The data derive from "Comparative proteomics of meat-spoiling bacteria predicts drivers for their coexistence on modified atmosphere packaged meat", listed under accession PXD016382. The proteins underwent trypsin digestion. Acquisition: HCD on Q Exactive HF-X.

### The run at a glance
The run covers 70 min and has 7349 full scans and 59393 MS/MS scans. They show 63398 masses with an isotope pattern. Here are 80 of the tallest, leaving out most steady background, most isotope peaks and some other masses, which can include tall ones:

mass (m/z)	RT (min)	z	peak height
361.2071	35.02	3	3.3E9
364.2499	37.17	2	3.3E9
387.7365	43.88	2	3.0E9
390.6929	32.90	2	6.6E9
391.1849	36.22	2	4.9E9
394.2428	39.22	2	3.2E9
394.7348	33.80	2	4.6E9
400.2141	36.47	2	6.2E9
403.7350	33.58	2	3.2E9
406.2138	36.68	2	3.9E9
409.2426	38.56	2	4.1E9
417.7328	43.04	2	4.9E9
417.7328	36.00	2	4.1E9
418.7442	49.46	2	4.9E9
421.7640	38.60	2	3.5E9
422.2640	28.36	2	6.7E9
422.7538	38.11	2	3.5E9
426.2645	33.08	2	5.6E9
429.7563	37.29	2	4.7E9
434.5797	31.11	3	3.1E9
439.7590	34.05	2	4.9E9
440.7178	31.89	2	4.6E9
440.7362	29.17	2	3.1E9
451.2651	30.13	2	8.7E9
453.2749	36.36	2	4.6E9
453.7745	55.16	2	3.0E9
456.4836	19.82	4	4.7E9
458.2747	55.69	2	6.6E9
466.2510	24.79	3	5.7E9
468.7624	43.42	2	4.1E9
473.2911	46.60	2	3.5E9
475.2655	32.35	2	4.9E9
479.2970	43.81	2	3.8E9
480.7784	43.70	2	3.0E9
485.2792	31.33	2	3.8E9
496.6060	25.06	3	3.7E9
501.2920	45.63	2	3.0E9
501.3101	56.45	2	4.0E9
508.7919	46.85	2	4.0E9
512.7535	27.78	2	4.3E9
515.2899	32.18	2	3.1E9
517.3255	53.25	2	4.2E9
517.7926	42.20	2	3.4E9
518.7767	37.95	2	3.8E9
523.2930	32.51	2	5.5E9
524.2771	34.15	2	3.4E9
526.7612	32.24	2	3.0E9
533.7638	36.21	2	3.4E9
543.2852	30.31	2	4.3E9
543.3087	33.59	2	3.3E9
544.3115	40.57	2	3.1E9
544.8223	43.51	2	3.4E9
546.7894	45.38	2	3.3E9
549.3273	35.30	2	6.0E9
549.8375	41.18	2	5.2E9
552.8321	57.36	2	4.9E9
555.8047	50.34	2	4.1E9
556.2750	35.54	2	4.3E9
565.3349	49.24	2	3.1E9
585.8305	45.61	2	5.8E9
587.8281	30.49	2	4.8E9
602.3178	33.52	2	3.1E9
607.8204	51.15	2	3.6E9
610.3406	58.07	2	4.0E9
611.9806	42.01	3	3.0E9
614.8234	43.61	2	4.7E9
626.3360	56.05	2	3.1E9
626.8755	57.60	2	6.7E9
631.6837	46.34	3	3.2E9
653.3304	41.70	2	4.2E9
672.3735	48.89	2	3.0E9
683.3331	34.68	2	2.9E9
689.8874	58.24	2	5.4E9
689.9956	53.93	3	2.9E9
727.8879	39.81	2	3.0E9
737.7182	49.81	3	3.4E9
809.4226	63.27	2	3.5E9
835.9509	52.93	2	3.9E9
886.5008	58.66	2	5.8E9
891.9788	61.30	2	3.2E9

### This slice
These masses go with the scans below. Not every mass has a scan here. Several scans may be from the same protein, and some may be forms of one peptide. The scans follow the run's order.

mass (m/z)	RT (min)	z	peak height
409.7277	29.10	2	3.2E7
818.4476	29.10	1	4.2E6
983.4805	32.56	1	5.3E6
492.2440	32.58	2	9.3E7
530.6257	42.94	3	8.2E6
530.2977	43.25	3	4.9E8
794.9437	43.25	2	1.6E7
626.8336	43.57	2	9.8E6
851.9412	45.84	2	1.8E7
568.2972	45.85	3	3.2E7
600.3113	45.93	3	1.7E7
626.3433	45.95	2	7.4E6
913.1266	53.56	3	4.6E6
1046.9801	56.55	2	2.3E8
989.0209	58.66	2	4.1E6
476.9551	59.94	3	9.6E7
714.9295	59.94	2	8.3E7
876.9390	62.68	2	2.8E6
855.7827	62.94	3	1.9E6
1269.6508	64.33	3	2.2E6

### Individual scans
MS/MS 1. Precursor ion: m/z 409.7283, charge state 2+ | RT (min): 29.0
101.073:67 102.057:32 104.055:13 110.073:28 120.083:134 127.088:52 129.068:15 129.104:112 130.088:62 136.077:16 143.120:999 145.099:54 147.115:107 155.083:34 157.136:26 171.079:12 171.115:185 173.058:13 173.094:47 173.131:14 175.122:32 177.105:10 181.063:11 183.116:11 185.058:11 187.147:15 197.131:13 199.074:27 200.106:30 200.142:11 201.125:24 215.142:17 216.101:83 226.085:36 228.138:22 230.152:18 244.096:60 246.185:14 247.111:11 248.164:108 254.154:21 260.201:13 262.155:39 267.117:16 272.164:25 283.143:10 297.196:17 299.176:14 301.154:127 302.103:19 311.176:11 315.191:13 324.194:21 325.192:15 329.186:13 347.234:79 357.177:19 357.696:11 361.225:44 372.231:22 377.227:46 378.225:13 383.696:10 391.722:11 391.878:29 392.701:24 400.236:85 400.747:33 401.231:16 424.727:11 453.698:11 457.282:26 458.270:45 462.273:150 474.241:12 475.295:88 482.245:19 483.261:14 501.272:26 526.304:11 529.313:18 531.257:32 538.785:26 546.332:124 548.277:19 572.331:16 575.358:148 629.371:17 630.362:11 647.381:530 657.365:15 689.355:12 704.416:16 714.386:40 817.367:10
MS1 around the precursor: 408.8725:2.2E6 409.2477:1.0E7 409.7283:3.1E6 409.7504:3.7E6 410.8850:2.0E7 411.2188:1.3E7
Interpreted peaks: 102.057: Imm-E, 175.122: y1, 216.101: a2, 226.085: b2-H2O, 244.096: b2, 262.155: y2, 329.186: a3, 361.225: y3, 462.273: y4, 575.358: y5
Candidate peptides:
1. NELTVSR, probability 90%
Source protein: Sucrose phosphorylase (gtfA, A0A9Q3SZL5)

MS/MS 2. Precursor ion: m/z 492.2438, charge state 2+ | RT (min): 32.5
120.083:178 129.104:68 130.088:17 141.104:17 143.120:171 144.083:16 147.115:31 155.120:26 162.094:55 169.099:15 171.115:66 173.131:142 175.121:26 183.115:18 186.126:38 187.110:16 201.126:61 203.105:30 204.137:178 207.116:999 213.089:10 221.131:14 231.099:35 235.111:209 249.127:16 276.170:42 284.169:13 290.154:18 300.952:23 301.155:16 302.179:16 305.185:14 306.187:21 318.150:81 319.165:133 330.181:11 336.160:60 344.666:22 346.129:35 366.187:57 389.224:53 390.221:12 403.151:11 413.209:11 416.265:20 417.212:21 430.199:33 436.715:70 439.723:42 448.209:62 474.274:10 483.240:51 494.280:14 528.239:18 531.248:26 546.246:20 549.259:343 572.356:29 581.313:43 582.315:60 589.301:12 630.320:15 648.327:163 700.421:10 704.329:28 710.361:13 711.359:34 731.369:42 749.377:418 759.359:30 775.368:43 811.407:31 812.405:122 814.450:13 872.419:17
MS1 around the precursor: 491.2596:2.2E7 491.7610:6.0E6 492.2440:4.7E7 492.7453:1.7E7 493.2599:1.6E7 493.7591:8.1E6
Interpreted peaks: 120.083: Imm-F, 129.104: y1-H2O, 130.088: y1-NH3, 147.115: y1, 173.131: internal TV-CO, 183.115: internal TV-H2O, 186.126: y2-H2O, 187.110: y2-NH3, 201.126: internal TV, 203.105: internal TE-CO, 204.137: y2, 207.116: a2, 213.089: internal TE-H2O, 221.131: internal FT-CO, 231.099: internal TE, 235.111: b2, 249.127: internal FT, 301.155: y3-H2O, 318.150: b3-H2O, 319.165: y3, 336.160: b3, 346.129: internal TEN[Deamidated], 366.187: y7-H2O 2+, 403.151: internal TEN[Deamidated]G, 430.199: y4-H2O, 439.723: y8-H2O 2+, 448.209: y4, 483.240: p-H2O 2+, 531.248: y5-H2O, 549.259: y5, 630.320: y6-H2O, 648.327: y6, 731.369: y7-H2O, 749.377: y7
Candidate peptides:
1. SFTVTEN[Deamidated]GK, probability 99%
Source protein: Sucrose phosphorylase (gtfA, A0A9Q3SZL5)

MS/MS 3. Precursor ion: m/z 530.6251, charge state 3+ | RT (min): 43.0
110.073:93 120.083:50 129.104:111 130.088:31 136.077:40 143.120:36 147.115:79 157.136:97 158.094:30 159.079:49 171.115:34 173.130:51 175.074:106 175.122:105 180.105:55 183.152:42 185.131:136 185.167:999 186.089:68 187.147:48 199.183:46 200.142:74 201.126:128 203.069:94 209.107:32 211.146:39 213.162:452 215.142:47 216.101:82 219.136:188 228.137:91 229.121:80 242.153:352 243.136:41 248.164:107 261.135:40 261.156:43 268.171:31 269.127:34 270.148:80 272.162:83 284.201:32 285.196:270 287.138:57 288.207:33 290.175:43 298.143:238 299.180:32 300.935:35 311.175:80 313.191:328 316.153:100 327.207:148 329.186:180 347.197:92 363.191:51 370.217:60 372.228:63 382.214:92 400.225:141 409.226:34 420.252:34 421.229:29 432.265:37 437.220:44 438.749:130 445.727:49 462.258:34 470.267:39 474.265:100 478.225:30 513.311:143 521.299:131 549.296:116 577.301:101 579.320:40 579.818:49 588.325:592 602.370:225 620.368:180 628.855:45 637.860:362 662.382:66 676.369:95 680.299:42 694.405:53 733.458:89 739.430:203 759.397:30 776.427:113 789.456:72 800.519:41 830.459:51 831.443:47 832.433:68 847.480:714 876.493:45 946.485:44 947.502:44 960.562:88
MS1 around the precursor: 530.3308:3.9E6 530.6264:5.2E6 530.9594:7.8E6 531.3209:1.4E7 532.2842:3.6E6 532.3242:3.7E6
Interpreted peaks: 110.073: Imm-H, 158.094: y1-NH3, 175.074: a2, 175.122: y1, 203.069: b2, 216.101: internal GAS, 288.207: y2, 298.143: b3-H2O, 316.153: b3, 370.217: y7 2+, 437.220: internal N[Deamidated]LAH, 438.749: y8 2+, 474.265: y9 2+, 579.320: y11-H2O 2+, 579.818: y11-H2O 2+ isotope, 588.325: y11 2+, 602.370: y6, 628.855: y12-H2O 2+, 637.860: y12 2+, 694.405: y13 2+, 739.430: y7, 876.493: y8
Candidate peptides:
1. DSLVN[Deamidated]LAHHGASVIR, probability 98%
Source protein: Sucrose phosphorylase (gtfA, A0A9Q3SZL5)

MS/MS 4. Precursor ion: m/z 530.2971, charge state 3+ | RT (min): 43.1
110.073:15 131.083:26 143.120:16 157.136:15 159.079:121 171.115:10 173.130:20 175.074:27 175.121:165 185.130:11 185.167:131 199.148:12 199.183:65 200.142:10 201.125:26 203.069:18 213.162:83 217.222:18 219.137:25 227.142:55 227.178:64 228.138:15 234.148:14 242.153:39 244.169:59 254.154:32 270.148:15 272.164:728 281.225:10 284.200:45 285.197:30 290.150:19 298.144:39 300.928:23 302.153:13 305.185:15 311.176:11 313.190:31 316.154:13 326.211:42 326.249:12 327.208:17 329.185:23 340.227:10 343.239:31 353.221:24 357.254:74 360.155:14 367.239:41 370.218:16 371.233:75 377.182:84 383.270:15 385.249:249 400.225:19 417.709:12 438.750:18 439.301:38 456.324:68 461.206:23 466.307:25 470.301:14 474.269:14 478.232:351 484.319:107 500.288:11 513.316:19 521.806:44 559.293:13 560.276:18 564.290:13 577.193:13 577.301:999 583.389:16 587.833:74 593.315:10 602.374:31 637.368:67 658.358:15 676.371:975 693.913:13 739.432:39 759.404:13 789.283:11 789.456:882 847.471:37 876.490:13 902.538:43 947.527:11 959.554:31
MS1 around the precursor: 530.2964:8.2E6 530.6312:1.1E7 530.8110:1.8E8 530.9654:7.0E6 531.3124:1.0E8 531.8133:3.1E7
Compared with scan 3, this peptide measures about 0.98 Da lighter. Recurring here: that scan's b3, y1, y6, y7, y7 2+, y8, y8 2+ and y9 2+. Shifted by that mass, divided by the ion's charge: scan 3's y11 2+ to 587.833, y12 2+ to 637.368, y13 2+ to 693.913.
Interpreted peaks: 110.073: Imm-H, 175.074: a2, 175.121: y1, 203.069: b2, 298.144: b3-H2O, 316.154: b3, 370.218: y7 2+, 438.750: y8 2+, 474.269: y9 2+, 521.806: y10-H2O 2+, 587.833: y11 2+, 602.374: y6, 637.368: y12 2+, 693.913: y13 2+, 739.432: y7, 876.490: y8, 947.527: y9
Candidate peptides:
1. DSLVNLAHHGASVIR, probability 90%
Source protein: Sucrose phosphorylase (gtfA, A0A9Q3SZL5)
Another precursor seems to contribute: TGILVVTSDR (2+, m/z 530.81): 159.079: b2, 272.164: b3, 290.150: y2, 377.182: y3, 385.249: b4, 478.232: y4, 484.319: b5, 577.301: y5, 583.389: b6, 676.371: y6, 789.456: y7, 902.538: y8

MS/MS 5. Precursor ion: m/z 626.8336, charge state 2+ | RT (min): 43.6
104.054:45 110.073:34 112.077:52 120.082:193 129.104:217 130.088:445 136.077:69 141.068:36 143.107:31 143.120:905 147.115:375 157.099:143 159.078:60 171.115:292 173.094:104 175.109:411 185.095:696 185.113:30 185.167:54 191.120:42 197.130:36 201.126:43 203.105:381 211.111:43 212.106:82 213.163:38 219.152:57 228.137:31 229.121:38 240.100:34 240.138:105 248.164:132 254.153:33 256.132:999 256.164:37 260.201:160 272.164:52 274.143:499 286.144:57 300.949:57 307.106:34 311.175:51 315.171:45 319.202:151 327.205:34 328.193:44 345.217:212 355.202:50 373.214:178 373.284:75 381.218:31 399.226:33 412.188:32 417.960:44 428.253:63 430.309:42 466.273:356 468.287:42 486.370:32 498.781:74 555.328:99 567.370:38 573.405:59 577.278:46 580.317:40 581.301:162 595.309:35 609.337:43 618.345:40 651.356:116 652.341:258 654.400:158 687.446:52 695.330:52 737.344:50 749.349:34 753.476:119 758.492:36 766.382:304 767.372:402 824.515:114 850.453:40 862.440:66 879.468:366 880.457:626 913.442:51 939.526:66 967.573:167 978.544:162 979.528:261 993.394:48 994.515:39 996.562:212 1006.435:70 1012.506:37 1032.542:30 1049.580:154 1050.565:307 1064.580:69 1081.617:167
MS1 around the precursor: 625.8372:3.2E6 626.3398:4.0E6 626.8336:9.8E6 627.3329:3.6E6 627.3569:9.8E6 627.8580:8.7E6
Interpreted peaks: 120.082: Imm-F, 129.104: y1-H2O, 130.088: y1-NH3, 143.120: internal AV-CO, 147.115: y1, 171.115: internal AV, 173.094: internal TA, 175.109: a2, 185.095: b2-H2O, 185.167: internal VL-CO, 201.126: internal LD-CO, 203.105: b2, 213.163: internal VL, 229.121: internal LD, 248.164: y2, 254.153: internal TAV-H2O, 256.132: b3-H2O, 272.164: internal TAV, 274.143: b3, 319.202: y3, 328.193: internal VLD, 345.217: a4, 355.202: b4-H2O, 373.214: b4, 466.273: y4, 468.287: b5-H2O, 581.301: y5, 652.341: y6, 749.349: y7-H2O, 767.372: y7, 862.440: y8-H2O, 880.457: y8, 979.528: y9, 1032.542: y10-H2O, 1050.565: y10
Candidate peptides:
1. TTAVLDAN[Deamidated]FATK, probability 98%
Source protein: Sucrose phosphorylase (gtfA, A0A9Q3SZL5)

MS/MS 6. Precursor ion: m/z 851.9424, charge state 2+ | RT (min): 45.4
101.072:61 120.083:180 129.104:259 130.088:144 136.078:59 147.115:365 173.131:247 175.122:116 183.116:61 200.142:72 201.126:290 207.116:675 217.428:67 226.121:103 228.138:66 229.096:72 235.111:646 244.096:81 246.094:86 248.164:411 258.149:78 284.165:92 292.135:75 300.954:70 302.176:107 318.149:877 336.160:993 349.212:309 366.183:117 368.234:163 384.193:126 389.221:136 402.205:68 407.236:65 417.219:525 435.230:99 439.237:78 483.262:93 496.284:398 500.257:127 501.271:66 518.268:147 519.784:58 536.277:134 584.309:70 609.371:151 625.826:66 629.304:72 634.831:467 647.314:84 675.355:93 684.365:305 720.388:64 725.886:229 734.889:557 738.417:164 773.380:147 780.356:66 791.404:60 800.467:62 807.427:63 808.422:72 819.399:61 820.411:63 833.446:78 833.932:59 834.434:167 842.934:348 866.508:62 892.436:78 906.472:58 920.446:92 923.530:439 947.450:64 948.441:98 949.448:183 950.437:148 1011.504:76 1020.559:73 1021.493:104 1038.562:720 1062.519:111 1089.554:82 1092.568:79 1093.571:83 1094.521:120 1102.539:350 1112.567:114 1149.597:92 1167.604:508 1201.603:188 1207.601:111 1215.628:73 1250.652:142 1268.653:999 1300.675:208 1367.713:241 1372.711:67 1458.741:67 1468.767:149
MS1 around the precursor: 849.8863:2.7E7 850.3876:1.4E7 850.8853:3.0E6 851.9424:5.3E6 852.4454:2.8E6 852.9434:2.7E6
Relative to scan 2, the neutral mass is about 719.40 Da heavier. Recurring here: that scan's b2, b3 and y1. Moved by the same mass: that scan's y2 to 923.530 (y8 here), y3 to 1038.562 (y9 here), y4 to 1167.604 (y10 here), y5 to 1268.653 (y11 here), y6 to 1367.713 (y12 here).
Interpreted peaks: 120.083: Imm-F, 129.104: y1-H2O, 130.088: y1-NH3, 147.115: y1, 173.131: internal TV-CO, 183.116: internal TV-H2O, 201.126: internal TV, 207.116: a2, 235.111: b2, 248.164: y2, 258.149: internal KE, 284.165: internal TVT-H2O, 302.176: internal TVT, 318.149: b3-H2O, 336.160: b3, 349.212: y3, 407.236: a4, 417.219: b4-H2O, 435.230: b4, 496.284: y4, 518.268: b5-H2O, 519.784: y9 2+, 536.277: b5, 584.309: y10 2+, 609.371: y5, 625.826: y11-H2O 2+, 634.831: y11 2+, 647.314: b6-H2O, 675.355: y12-H2O 2+, 684.365: y12 2+, 725.886: y13-H2O 2+, 734.889: y13 2+, 738.417: y6, 780.356: b7, 808.422: y14 2+, 842.934: p-H2O 2+, 866.508: y7, 923.530: y8, 948.441: b9-NH3, 1020.559: y9-H2O, 1038.562: y9, 1094.521: b10, 1149.597: y10-H2O, 1167.604: y10, 1207.601: b11, 1250.652: y11-H2O, 1268.653: y11, 1367.713: y12, 1468.767: y13
Candidate peptides:
1. SFTVTEN[Deamidated]GKEIFTTK, probability 99%
Source protein: Sucrose phosphorylase (gtfA, A0A9Q3SZL5)

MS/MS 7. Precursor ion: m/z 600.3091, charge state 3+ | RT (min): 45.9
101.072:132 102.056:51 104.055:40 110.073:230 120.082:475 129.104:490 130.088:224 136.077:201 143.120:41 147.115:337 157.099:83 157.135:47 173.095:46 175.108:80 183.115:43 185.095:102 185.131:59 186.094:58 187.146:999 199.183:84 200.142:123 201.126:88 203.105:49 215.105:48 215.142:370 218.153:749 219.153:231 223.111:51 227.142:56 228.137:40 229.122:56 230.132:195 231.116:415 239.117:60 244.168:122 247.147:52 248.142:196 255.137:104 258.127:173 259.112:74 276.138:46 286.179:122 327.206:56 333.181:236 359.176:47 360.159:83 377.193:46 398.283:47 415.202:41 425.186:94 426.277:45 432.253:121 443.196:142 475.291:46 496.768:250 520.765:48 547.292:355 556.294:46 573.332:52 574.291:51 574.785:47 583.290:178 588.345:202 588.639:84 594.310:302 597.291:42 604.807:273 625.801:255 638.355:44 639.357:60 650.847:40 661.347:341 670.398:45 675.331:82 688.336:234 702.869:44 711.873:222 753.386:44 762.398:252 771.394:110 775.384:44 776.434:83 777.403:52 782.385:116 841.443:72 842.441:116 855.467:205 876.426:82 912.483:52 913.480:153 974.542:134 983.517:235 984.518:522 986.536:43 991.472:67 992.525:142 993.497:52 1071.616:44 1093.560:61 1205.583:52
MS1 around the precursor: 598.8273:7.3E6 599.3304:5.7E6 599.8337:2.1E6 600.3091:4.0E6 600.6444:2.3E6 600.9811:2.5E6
Interpreted peaks: 101.072: a1, 110.073: Imm-H, 120.082: Imm-F, 129.104: y1-H2O, 130.088: y1-NH3, 147.115: y1, 157.099: internal GV, 185.095: internal TT-H2O, 187.146: internal TL-CO, 200.142: y2-H2O, 201.126: y2-NH3, 203.105: internal TT, 215.105: internal VD, 215.142: internal TL, 218.153: y2, 228.137: internal GIG, 229.122: internal LD, 239.117: internal TH, 248.142: a2, 258.127: b2-H2O, 259.112: b2-NH3, 276.138: b2, 327.206: internal GIGV, 333.181: y3, 359.176: b3-H2O, 360.159: b3-NH3, 432.253: y4, 496.768: y10 2+, 547.292: y11 2+, 574.291: b5-NH3, 588.345: y6, 594.310: p-H2O 3+, 597.291: b11-H2O 2+, 604.807: y12 2+, 625.801: b12-H2O 2+, 661.347: y13 2+, 675.331: b13-H2O 2+, 688.336: b6-H2O, 702.869: y14-H2O 2+, 711.873: y14 2+, 753.386: y15-H2O 2+, 762.398: y15 2+, 782.385: b15-H2O 2+, 855.467: y9, 992.525: y10
Candidate peptides:
1. QFTTLDTHD[Dehydrated]GIGVVDAK, probability 85%
2. something unlisted, probability 15%
Source protein: Sucrose phosphorylase (gtfA, A0A9Q3SZL5)

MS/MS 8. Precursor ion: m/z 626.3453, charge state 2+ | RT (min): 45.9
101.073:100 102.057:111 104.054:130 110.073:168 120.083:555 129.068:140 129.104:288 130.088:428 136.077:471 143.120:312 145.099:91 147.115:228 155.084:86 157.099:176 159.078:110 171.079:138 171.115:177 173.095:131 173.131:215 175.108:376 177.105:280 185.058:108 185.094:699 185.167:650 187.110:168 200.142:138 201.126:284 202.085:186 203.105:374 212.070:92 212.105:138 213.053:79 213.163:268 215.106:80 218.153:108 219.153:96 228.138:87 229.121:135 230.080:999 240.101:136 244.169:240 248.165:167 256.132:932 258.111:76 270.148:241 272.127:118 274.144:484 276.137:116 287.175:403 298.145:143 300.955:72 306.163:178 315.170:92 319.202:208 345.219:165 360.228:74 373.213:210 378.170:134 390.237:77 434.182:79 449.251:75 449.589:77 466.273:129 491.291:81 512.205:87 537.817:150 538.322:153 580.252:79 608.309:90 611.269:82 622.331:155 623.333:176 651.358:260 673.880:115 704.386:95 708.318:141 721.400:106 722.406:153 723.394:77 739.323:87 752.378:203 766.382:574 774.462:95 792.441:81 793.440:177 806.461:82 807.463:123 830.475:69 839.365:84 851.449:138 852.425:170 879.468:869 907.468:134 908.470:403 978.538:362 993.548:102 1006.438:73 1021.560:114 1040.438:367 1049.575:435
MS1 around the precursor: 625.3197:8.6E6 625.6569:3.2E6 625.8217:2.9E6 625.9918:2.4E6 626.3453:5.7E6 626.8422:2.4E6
Relative to scan 5, the neutral mass is about 0.98 Da lighter. The peaks in common include scan 5's b2, b3, b4, y1, y2, y3 and y4. Shifted by that mass: scan 5's y6 to 651.358, y7 to 766.382, y8 to 879.468, y9 to 978.538, y10 to 1049.575.
Interpreted peaks: 120.083: Imm-F, 129.104: y1-H2O, 130.088: y1-NH3, 147.115: y1, 175.108: a2, 185.094: b2-H2O, 203.105: b2, 248.165: y2, 256.132: b3-H2O, 274.144: b3, 319.202: y3, 345.219: a4, 373.213: b4, 466.273: y4, 651.358: y6, 766.382: y7, 879.468: y8, 978.538: y9, 1049.575: y10
Candidate peptides:
1. TTAVLDANFATK, probability 90%
Source protein: Sucrose phosphorylase (gtfA, A0A9Q3SZL5)
Another precursor seems to contribute: DNIDAVMTAATK (2+, m/z 625.32): 230.080: b2, 390.237: y4, 491.291: y5, 622.331: y6, 721.400: y7, 792.441: y8, 907.468: y9

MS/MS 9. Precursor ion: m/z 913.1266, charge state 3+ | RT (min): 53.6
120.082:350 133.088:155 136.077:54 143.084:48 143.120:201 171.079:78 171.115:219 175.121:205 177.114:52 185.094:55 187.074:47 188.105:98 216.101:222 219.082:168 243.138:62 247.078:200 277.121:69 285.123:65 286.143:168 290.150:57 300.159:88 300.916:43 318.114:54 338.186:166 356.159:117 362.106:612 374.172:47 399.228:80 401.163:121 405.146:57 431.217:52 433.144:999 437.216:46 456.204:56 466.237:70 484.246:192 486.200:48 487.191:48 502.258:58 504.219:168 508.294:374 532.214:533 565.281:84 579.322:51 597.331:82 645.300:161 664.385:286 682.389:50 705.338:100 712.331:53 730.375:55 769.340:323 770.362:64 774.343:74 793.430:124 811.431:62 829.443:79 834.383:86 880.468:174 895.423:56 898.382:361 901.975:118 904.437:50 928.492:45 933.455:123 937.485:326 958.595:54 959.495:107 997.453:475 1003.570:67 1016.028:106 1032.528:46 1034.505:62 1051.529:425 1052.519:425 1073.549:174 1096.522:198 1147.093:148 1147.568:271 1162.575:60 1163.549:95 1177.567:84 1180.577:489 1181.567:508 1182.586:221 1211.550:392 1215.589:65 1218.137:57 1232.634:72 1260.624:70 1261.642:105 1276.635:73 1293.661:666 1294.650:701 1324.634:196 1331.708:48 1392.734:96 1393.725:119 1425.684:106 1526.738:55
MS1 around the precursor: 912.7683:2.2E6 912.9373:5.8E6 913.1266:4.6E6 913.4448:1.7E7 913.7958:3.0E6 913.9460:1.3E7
Interpreted peaks: 120.082: Imm-F, 175.121: y1, 188.105: a2, 216.101: b2, 285.123: b3-H2O, 356.159: b4-H2O, 374.172: b4, 901.975: y17 2+, 959.495: y18 2+, 1003.570: y9, 1016.028: y19 2+, 1073.549: y20 2+, 1147.093: y21 2+, 1180.577: b23-NH3 2+, 1182.586: y22 2+, 1218.137: y23 2+, 1232.634: y11, 1261.642: y24 2+, 1331.708: y12
Candidate peptides:
1. NTSAAFDLDGSIDVVNDGKNELTVSR, probability 90%
Source protein: Sucrose phosphorylase (gtfA, A0A9Q3SZL5)
Another precursor seems to contribute: DMDAVLENGSEGVGLYR (2+, m/z 912.93): 247.078: b2, 338.186: y2, 362.106: b3, 433.144: b4, 508.294: y4, 532.214: b5, 645.300: b6, 664.385: y6, 774.343: b7, 793.430: y7, 880.468: y8, 937.485: y9, 1051.529: y10, 1293.661: y12, 1392.734: y13

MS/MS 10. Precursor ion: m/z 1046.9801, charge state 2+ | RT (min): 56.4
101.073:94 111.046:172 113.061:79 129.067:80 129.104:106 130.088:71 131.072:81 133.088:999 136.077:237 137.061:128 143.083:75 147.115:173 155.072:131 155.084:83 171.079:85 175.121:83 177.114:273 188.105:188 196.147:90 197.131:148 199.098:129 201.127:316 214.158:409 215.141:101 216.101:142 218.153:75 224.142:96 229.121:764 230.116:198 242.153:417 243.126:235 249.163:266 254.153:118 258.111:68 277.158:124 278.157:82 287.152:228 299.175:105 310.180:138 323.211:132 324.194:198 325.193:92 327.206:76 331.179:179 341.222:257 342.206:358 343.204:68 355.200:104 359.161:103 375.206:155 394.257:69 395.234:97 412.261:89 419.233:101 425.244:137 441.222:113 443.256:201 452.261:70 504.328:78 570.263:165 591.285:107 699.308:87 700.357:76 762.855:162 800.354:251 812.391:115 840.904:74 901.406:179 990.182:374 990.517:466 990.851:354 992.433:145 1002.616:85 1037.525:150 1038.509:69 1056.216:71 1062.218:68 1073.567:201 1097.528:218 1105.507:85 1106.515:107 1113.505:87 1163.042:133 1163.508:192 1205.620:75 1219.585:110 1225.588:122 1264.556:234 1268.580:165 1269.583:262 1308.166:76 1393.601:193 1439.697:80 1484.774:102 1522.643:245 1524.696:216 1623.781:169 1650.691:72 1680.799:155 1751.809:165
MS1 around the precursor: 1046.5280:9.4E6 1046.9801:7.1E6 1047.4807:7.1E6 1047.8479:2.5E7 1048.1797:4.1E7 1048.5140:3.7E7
Interpreted peaks: 101.073: Imm-Q, 129.104: y1-H2O, 130.088: y1-NH3, 136.077: Imm-Y, 147.115: y1, 201.127: a2, 229.121: b2, 310.180: y2, 324.194: b3-H2O, 325.193: internal LTQ-H2O, 342.206: b3, 343.204: internal LTQ, 359.161: internal TQE, 425.244: b4-H2O, 441.222: y3, 443.256: b4, 570.263: y4, 699.308: y5, 700.357: b6, 800.354: y6, 901.406: y7, 1163.508: y9, 1264.556: y10, 1393.601: y11, 1522.643: y12, 1650.691: y13
Candidate peptides:
1. DLLTQEETDFTTEEMYK, probability 99%
Source protein: Sucrose phosphorylase (gtfA, A0A9Q3SZL5)
Another precursor seems to contribute: IYENALLVEITENDPSDQPTVNEMNHR (3+, m/z 1047.85): 175.121: y1, 277.158: b2, 591.285: b5, 1097.528: y9, 1225.588: y10, 1524.696: y13

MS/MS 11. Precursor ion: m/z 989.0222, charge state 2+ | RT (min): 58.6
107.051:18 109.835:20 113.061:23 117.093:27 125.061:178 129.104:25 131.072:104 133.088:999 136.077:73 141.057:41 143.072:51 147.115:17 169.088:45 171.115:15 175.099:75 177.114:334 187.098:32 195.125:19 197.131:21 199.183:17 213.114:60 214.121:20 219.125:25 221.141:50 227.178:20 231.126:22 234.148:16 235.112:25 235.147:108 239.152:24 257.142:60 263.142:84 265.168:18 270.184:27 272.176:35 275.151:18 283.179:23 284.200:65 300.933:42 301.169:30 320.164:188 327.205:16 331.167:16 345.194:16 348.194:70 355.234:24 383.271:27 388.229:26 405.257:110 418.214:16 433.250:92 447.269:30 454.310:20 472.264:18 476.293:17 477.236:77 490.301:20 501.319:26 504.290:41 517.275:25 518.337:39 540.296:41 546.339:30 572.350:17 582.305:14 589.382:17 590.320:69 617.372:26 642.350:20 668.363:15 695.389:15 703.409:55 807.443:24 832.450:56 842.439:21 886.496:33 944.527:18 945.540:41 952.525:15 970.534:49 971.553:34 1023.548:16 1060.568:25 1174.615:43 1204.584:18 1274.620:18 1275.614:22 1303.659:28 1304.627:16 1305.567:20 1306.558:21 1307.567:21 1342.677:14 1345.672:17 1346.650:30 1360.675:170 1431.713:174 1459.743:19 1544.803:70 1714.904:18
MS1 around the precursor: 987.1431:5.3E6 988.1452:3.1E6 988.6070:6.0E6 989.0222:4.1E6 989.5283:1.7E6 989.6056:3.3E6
Interpreted peaks: 129.104: y1-H2O, 136.077: Imm-Y, 147.115: y1, 234.148: y2, 235.147: a2, 263.142: b2, 270.184: internal VGL, 284.200: internal GLL, 320.164: b3, 331.167: y3-NH3, 348.194: y3, 383.271: internal VGLL, 405.257: a4, 433.250: b4, 477.236: y4, 518.337: a5, 546.339: b5, 589.382: a6, 590.320: y5, 617.372: b6, 703.409: y6, 832.450: y7, 945.540: y8, 1060.568: y9, 1174.615: y10, 1303.659: y11, 1342.677: y12-H2O, 1360.675: y12, 1431.713: y13, 1544.803: y14, 1714.904: y16
Candidate peptides:
1. YVGLLAGENDIELLENSK, probability 99%
Source protein: Sucrose phosphorylase (gtfA, A0A9Q3SZL5)

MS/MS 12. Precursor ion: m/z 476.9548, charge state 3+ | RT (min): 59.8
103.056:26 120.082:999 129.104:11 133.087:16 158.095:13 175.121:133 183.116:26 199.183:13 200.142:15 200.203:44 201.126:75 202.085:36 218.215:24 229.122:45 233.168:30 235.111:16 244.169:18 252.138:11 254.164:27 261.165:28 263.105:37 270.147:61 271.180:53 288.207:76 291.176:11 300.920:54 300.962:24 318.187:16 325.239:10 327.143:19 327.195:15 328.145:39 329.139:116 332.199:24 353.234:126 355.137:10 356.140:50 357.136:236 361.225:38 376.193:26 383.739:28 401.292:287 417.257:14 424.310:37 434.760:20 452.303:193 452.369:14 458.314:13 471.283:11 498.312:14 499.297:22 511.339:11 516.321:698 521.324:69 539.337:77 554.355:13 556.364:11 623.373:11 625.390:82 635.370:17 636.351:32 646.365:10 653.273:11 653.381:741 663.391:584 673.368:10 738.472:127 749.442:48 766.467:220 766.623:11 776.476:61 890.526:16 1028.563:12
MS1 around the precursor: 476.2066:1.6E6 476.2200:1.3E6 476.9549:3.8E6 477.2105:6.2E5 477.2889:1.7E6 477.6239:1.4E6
Interpreted peaks: 120.082: Imm-F, 158.095: y1-NH3, 175.121: y1, 201.126: internal DL-CO, 202.085: internal SN, 229.122: internal DL, 235.111: internal FD-CO, 254.164: b2, 261.165: b5-H2O 2+, 263.105: internal FD, 271.180: y2-NH3, 288.207: y2, 318.187: b6-H2O 2+, 325.239: a3, 327.195: b6 2+, 332.199: y5 2+, 353.234: b3, 376.193: internal LFD, 383.739: b7 2+, 401.292: y3, 424.310: a4, 452.303: b4, 471.283: p-NH3 3+, 498.312: y4-H2O, 499.297: y4-NH3, 511.339: a5, 516.321: y4, 521.324: b5-H2O, 539.337: b5, 625.390: a6, 635.370: b6-H2O, 636.351: b6-NH3, 646.365: y5-NH3, 653.381: b6, 663.391: y5, 738.472: a7, 749.442: b7-NH3, 766.467: b7, 776.476: y6, 890.526: y7, 1028.563: b9
Candidate peptides:
1. RPVVSNLFDLLR, probability 99%
Source protein: Sucrose phosphorylase (gtfA, A0A9Q3SZL5)

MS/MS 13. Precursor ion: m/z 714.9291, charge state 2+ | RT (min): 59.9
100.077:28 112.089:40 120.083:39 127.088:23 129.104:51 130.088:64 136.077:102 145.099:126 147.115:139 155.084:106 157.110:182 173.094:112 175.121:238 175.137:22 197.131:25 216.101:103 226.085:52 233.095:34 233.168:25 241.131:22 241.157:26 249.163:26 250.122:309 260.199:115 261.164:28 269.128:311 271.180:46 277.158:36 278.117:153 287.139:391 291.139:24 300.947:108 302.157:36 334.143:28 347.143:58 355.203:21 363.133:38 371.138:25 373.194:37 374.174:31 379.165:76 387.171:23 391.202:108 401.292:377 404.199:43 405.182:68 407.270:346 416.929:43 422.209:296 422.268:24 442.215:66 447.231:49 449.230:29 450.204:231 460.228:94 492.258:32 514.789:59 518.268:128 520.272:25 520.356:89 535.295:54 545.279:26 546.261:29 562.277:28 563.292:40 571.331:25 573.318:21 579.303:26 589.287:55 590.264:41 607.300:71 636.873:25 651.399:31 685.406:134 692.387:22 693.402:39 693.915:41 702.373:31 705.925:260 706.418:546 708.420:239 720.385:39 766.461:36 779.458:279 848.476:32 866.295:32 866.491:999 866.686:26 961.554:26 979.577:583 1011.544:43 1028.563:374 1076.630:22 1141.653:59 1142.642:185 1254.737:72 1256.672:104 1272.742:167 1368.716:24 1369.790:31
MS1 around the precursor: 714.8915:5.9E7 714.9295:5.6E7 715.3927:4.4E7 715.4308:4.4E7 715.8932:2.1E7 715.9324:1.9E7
The same neutral mass as scan 12, at another charge and at about the same time. The peaks in common include that scan's b7, b9, y1 and y3.
Interpreted peaks: 112.089: Imm-R-NH3, 120.083: Imm-F, 157.110: y1-H2O, 175.121: y1, 271.180: y2-NH3, 401.292: y3, 514.789: b9 2+, 571.331: b10 2+, 636.873: y11 2+, 705.925: p-H2O 2+, 706.418: p-NH3 2+, 766.461: b7, 1011.544: b9-NH3, 1028.563: b9, 1076.630: y9, 1141.653: b10, 1254.737: b11, 1272.742: y11
Candidate peptides:
1. RPVVSNLFDLLR, probability 99%
Source protein: Sucrose phosphorylase (gtfA, A0A9Q3SZL5)
Another precursor seems to contribute: ATNYLSAGMIFLK (2+, m/z 714.89): 147.115: y1, 173.094: b2, 260.199: y2, 287.139: b3, 407.270: y3, 450.204: b4, 520.356: y4, 563.292: b5, 651.399: y5, 708.420: y6, 779.458: y7, 866.491: y8, 979.577: y9, 1142.642: y10

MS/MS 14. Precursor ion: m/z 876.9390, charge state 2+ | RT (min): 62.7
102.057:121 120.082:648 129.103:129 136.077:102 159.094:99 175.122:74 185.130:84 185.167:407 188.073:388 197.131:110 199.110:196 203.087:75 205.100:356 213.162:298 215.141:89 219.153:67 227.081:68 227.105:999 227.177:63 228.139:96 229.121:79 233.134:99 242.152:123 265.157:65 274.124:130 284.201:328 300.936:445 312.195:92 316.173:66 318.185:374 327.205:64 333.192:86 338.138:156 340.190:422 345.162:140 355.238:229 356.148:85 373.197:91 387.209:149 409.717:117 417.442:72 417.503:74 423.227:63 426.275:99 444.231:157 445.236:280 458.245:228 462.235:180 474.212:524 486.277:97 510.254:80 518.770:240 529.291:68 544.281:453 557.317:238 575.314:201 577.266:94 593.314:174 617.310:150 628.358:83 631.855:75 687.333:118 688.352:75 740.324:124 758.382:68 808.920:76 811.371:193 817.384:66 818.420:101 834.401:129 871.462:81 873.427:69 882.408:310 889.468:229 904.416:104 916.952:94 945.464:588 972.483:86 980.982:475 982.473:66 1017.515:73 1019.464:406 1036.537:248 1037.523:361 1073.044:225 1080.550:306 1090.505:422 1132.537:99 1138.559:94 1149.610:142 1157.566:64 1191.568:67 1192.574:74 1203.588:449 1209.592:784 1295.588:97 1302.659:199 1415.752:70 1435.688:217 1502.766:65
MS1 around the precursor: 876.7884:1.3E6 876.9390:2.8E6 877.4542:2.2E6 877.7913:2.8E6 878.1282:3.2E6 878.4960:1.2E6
Interpreted peaks: 102.057: Imm-E, 120.082: Imm-F, 159.094: Imm-W, 205.100: y1, 318.185: y2, 338.138: internal EPE-H2O, 340.190: b3-NH3, 356.148: internal EPE, 544.281: y4, 687.333: b6, 817.384: b7-NH3, 834.401: b7, 1080.550: b9, 1191.568: b10-H2O, 1192.574: b10-NH3, 1209.592: b10, 1295.588: y10, 1435.688: b12
Candidate peptides:
1. KLDTNDFFVEPEIW, probability 99%
Source protein: Sucrose phosphorylase (gtfA, A0A9Q3SZL5)

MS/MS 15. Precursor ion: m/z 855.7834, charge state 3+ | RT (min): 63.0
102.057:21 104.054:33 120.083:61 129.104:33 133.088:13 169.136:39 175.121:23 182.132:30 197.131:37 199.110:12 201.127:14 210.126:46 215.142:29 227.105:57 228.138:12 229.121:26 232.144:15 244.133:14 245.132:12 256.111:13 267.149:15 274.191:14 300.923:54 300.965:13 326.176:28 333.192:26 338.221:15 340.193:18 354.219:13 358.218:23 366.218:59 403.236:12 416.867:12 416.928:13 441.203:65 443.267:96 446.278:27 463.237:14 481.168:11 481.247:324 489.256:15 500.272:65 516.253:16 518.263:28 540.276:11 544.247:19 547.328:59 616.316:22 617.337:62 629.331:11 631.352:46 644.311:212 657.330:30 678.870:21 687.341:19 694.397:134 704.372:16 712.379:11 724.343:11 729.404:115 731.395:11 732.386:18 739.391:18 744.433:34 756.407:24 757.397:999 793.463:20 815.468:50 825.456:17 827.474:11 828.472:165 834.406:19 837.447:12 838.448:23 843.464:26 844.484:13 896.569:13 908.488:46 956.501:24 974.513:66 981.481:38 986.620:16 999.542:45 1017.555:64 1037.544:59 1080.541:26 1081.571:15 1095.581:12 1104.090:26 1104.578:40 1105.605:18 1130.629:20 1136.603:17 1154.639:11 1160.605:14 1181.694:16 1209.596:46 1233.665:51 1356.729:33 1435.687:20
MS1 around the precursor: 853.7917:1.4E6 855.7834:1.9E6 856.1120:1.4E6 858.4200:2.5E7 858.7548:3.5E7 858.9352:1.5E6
Against scan 14, the neutral mass is about 812.46 Da heavier. Recurring here: scan 14's b6, b7, b9, b10 and b12. Shifted by that mass: scan 14's y1 to 1017.555 (y8 here), y2 to 1130.629 (y9 here), y4 to 1356.729 (y11 here).
Interpreted peaks: 102.057: Imm-E, 120.083: Imm-F, 175.121: y1, 274.191: y2, 340.193: b3-NH3, 403.236: y3, 500.272: y8-H2O 2+, 518.263: y4, 631.352: y5, 678.870: y11 2+, 687.341: b6, 744.433: y6, 815.468: y7, 834.406: b7, 981.481: b8, 999.542: y8-H2O, 1017.555: y8, 1080.541: b9, 1130.629: y9, 1209.596: b10, 1356.729: y11, 1435.687: b12
Candidate peptides:
1. KLDTNDFFVEPEIW[Oxidation]AILDEVR, probability 90%
Source protein: Sucrose phosphorylase (gtfA, A0A9Q3SZL5)

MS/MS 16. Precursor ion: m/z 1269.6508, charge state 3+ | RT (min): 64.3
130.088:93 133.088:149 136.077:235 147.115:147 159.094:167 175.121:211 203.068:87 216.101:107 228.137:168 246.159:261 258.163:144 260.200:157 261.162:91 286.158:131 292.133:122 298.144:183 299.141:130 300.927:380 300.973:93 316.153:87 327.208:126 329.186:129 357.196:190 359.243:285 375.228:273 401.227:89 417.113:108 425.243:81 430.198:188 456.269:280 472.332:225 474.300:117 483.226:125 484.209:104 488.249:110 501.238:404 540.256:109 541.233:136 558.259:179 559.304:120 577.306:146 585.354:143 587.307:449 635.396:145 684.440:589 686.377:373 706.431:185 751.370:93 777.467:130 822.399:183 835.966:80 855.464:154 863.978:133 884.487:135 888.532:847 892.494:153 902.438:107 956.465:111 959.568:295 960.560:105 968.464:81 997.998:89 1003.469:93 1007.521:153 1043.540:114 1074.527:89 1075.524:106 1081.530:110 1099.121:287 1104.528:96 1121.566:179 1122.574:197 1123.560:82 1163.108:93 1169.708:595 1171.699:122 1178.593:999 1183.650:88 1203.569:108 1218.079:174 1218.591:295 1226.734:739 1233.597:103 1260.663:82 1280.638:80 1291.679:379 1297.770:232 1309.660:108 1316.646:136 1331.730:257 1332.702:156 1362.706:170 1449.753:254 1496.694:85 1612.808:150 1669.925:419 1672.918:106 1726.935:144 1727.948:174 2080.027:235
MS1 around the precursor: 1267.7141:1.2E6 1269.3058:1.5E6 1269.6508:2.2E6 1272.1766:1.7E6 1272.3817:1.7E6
Interpreted peaks: 136.077: Imm-Y, 175.121: y1, 246.159: y2, 261.162: b2, 329.186: internal INT, 359.243: y3, 472.332: y4, 488.249: b5-H2O, 559.304: b6-H2O, 577.306: b6, 635.396: y5, 706.431: y6, 777.467: y7, 892.494: y8, 968.464: b9, 1007.521: y9, 1081.530: b10, 1104.528: y10-NH3, 1121.566: y10, 1122.574: y10 isotope, 1178.593: y11, 1291.679: y12, 1309.660: b12, 1362.706: y13, 1449.753: y14, 1612.808: y15
Candidate peptides:
1. IFSSAAYNNLDIYQINTTYYSALGNDDAAYLLAR isolated at M+2, probability 80%
2. IFSSAAYNNLDIYQIN[Deamidated]TTYYSALGNDDAAYLLAR isolated at M+1, probability 10%
3. something unlisted, probability 10%
Source protein: Sucrose phosphorylase (gtfA, A0A9Q3SZL5)

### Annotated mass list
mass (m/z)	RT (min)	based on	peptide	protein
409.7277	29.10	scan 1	NELTVSR	gtfA
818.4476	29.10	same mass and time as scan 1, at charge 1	NELTVSR	gtfA
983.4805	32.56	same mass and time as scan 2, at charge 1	SFTVTEN[Deamidated]GK	gtfA
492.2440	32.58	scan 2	SFTVTEN[Deamidated]GK	gtfA
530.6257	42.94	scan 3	DSLVN[Deamidated]LAHHGASVIR	gtfA
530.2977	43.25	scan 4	DSLVNLAHHGASVIR	gtfA
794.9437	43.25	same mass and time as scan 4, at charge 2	DSLVNLAHHGASVIR	gtfA
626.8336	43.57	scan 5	TTAVLDAN[Deamidated]FATK	gtfA
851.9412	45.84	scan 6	SFTVTEN[Deamidated]GKEIFTTK	gtfA
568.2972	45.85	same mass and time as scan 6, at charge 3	SFTVTEN[Deamidated]GKEIFTTK	gtfA
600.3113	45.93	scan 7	QFTTLDTHD[Dehydrated]GIGVVDAK	gtfA
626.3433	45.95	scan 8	TTAVLDANFATK	gtfA
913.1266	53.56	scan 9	NTSAAFDLDGSIDVVNDGKNELTVSR	gtfA
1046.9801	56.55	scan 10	DLLTQEETDFTTEEMYK	gtfA
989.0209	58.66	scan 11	YVGLLAGENDIELLENSK	gtfA
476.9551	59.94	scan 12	RPVVSNLFDLLR	gtfA
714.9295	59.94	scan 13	RPVVSNLFDLLR	gtfA
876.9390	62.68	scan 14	KLDTNDFFVEPEIW	gtfA
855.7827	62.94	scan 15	KLDTNDFFVEPEIW[Oxidation]AILDEVR	gtfA
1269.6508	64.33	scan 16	IFSSAAYNNLDIYQINTTYYSALGNDDAAYLLAR isolated at M+2 (uncertain)	gtfA

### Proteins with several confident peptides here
- Scans 1, 2, 3, 4, 5, 6, 7, 8, 9, 10, 11, 12, 13, 14, 15 and 16: 13 peptides of Sucrose phosphorylase (gtfA, A0A9Q3SZL5). These scans cover residues 178-192, 202-222, 285-318, 326-359, 373-390, 411-422, 425-450 and 457-483 of its 483 residues.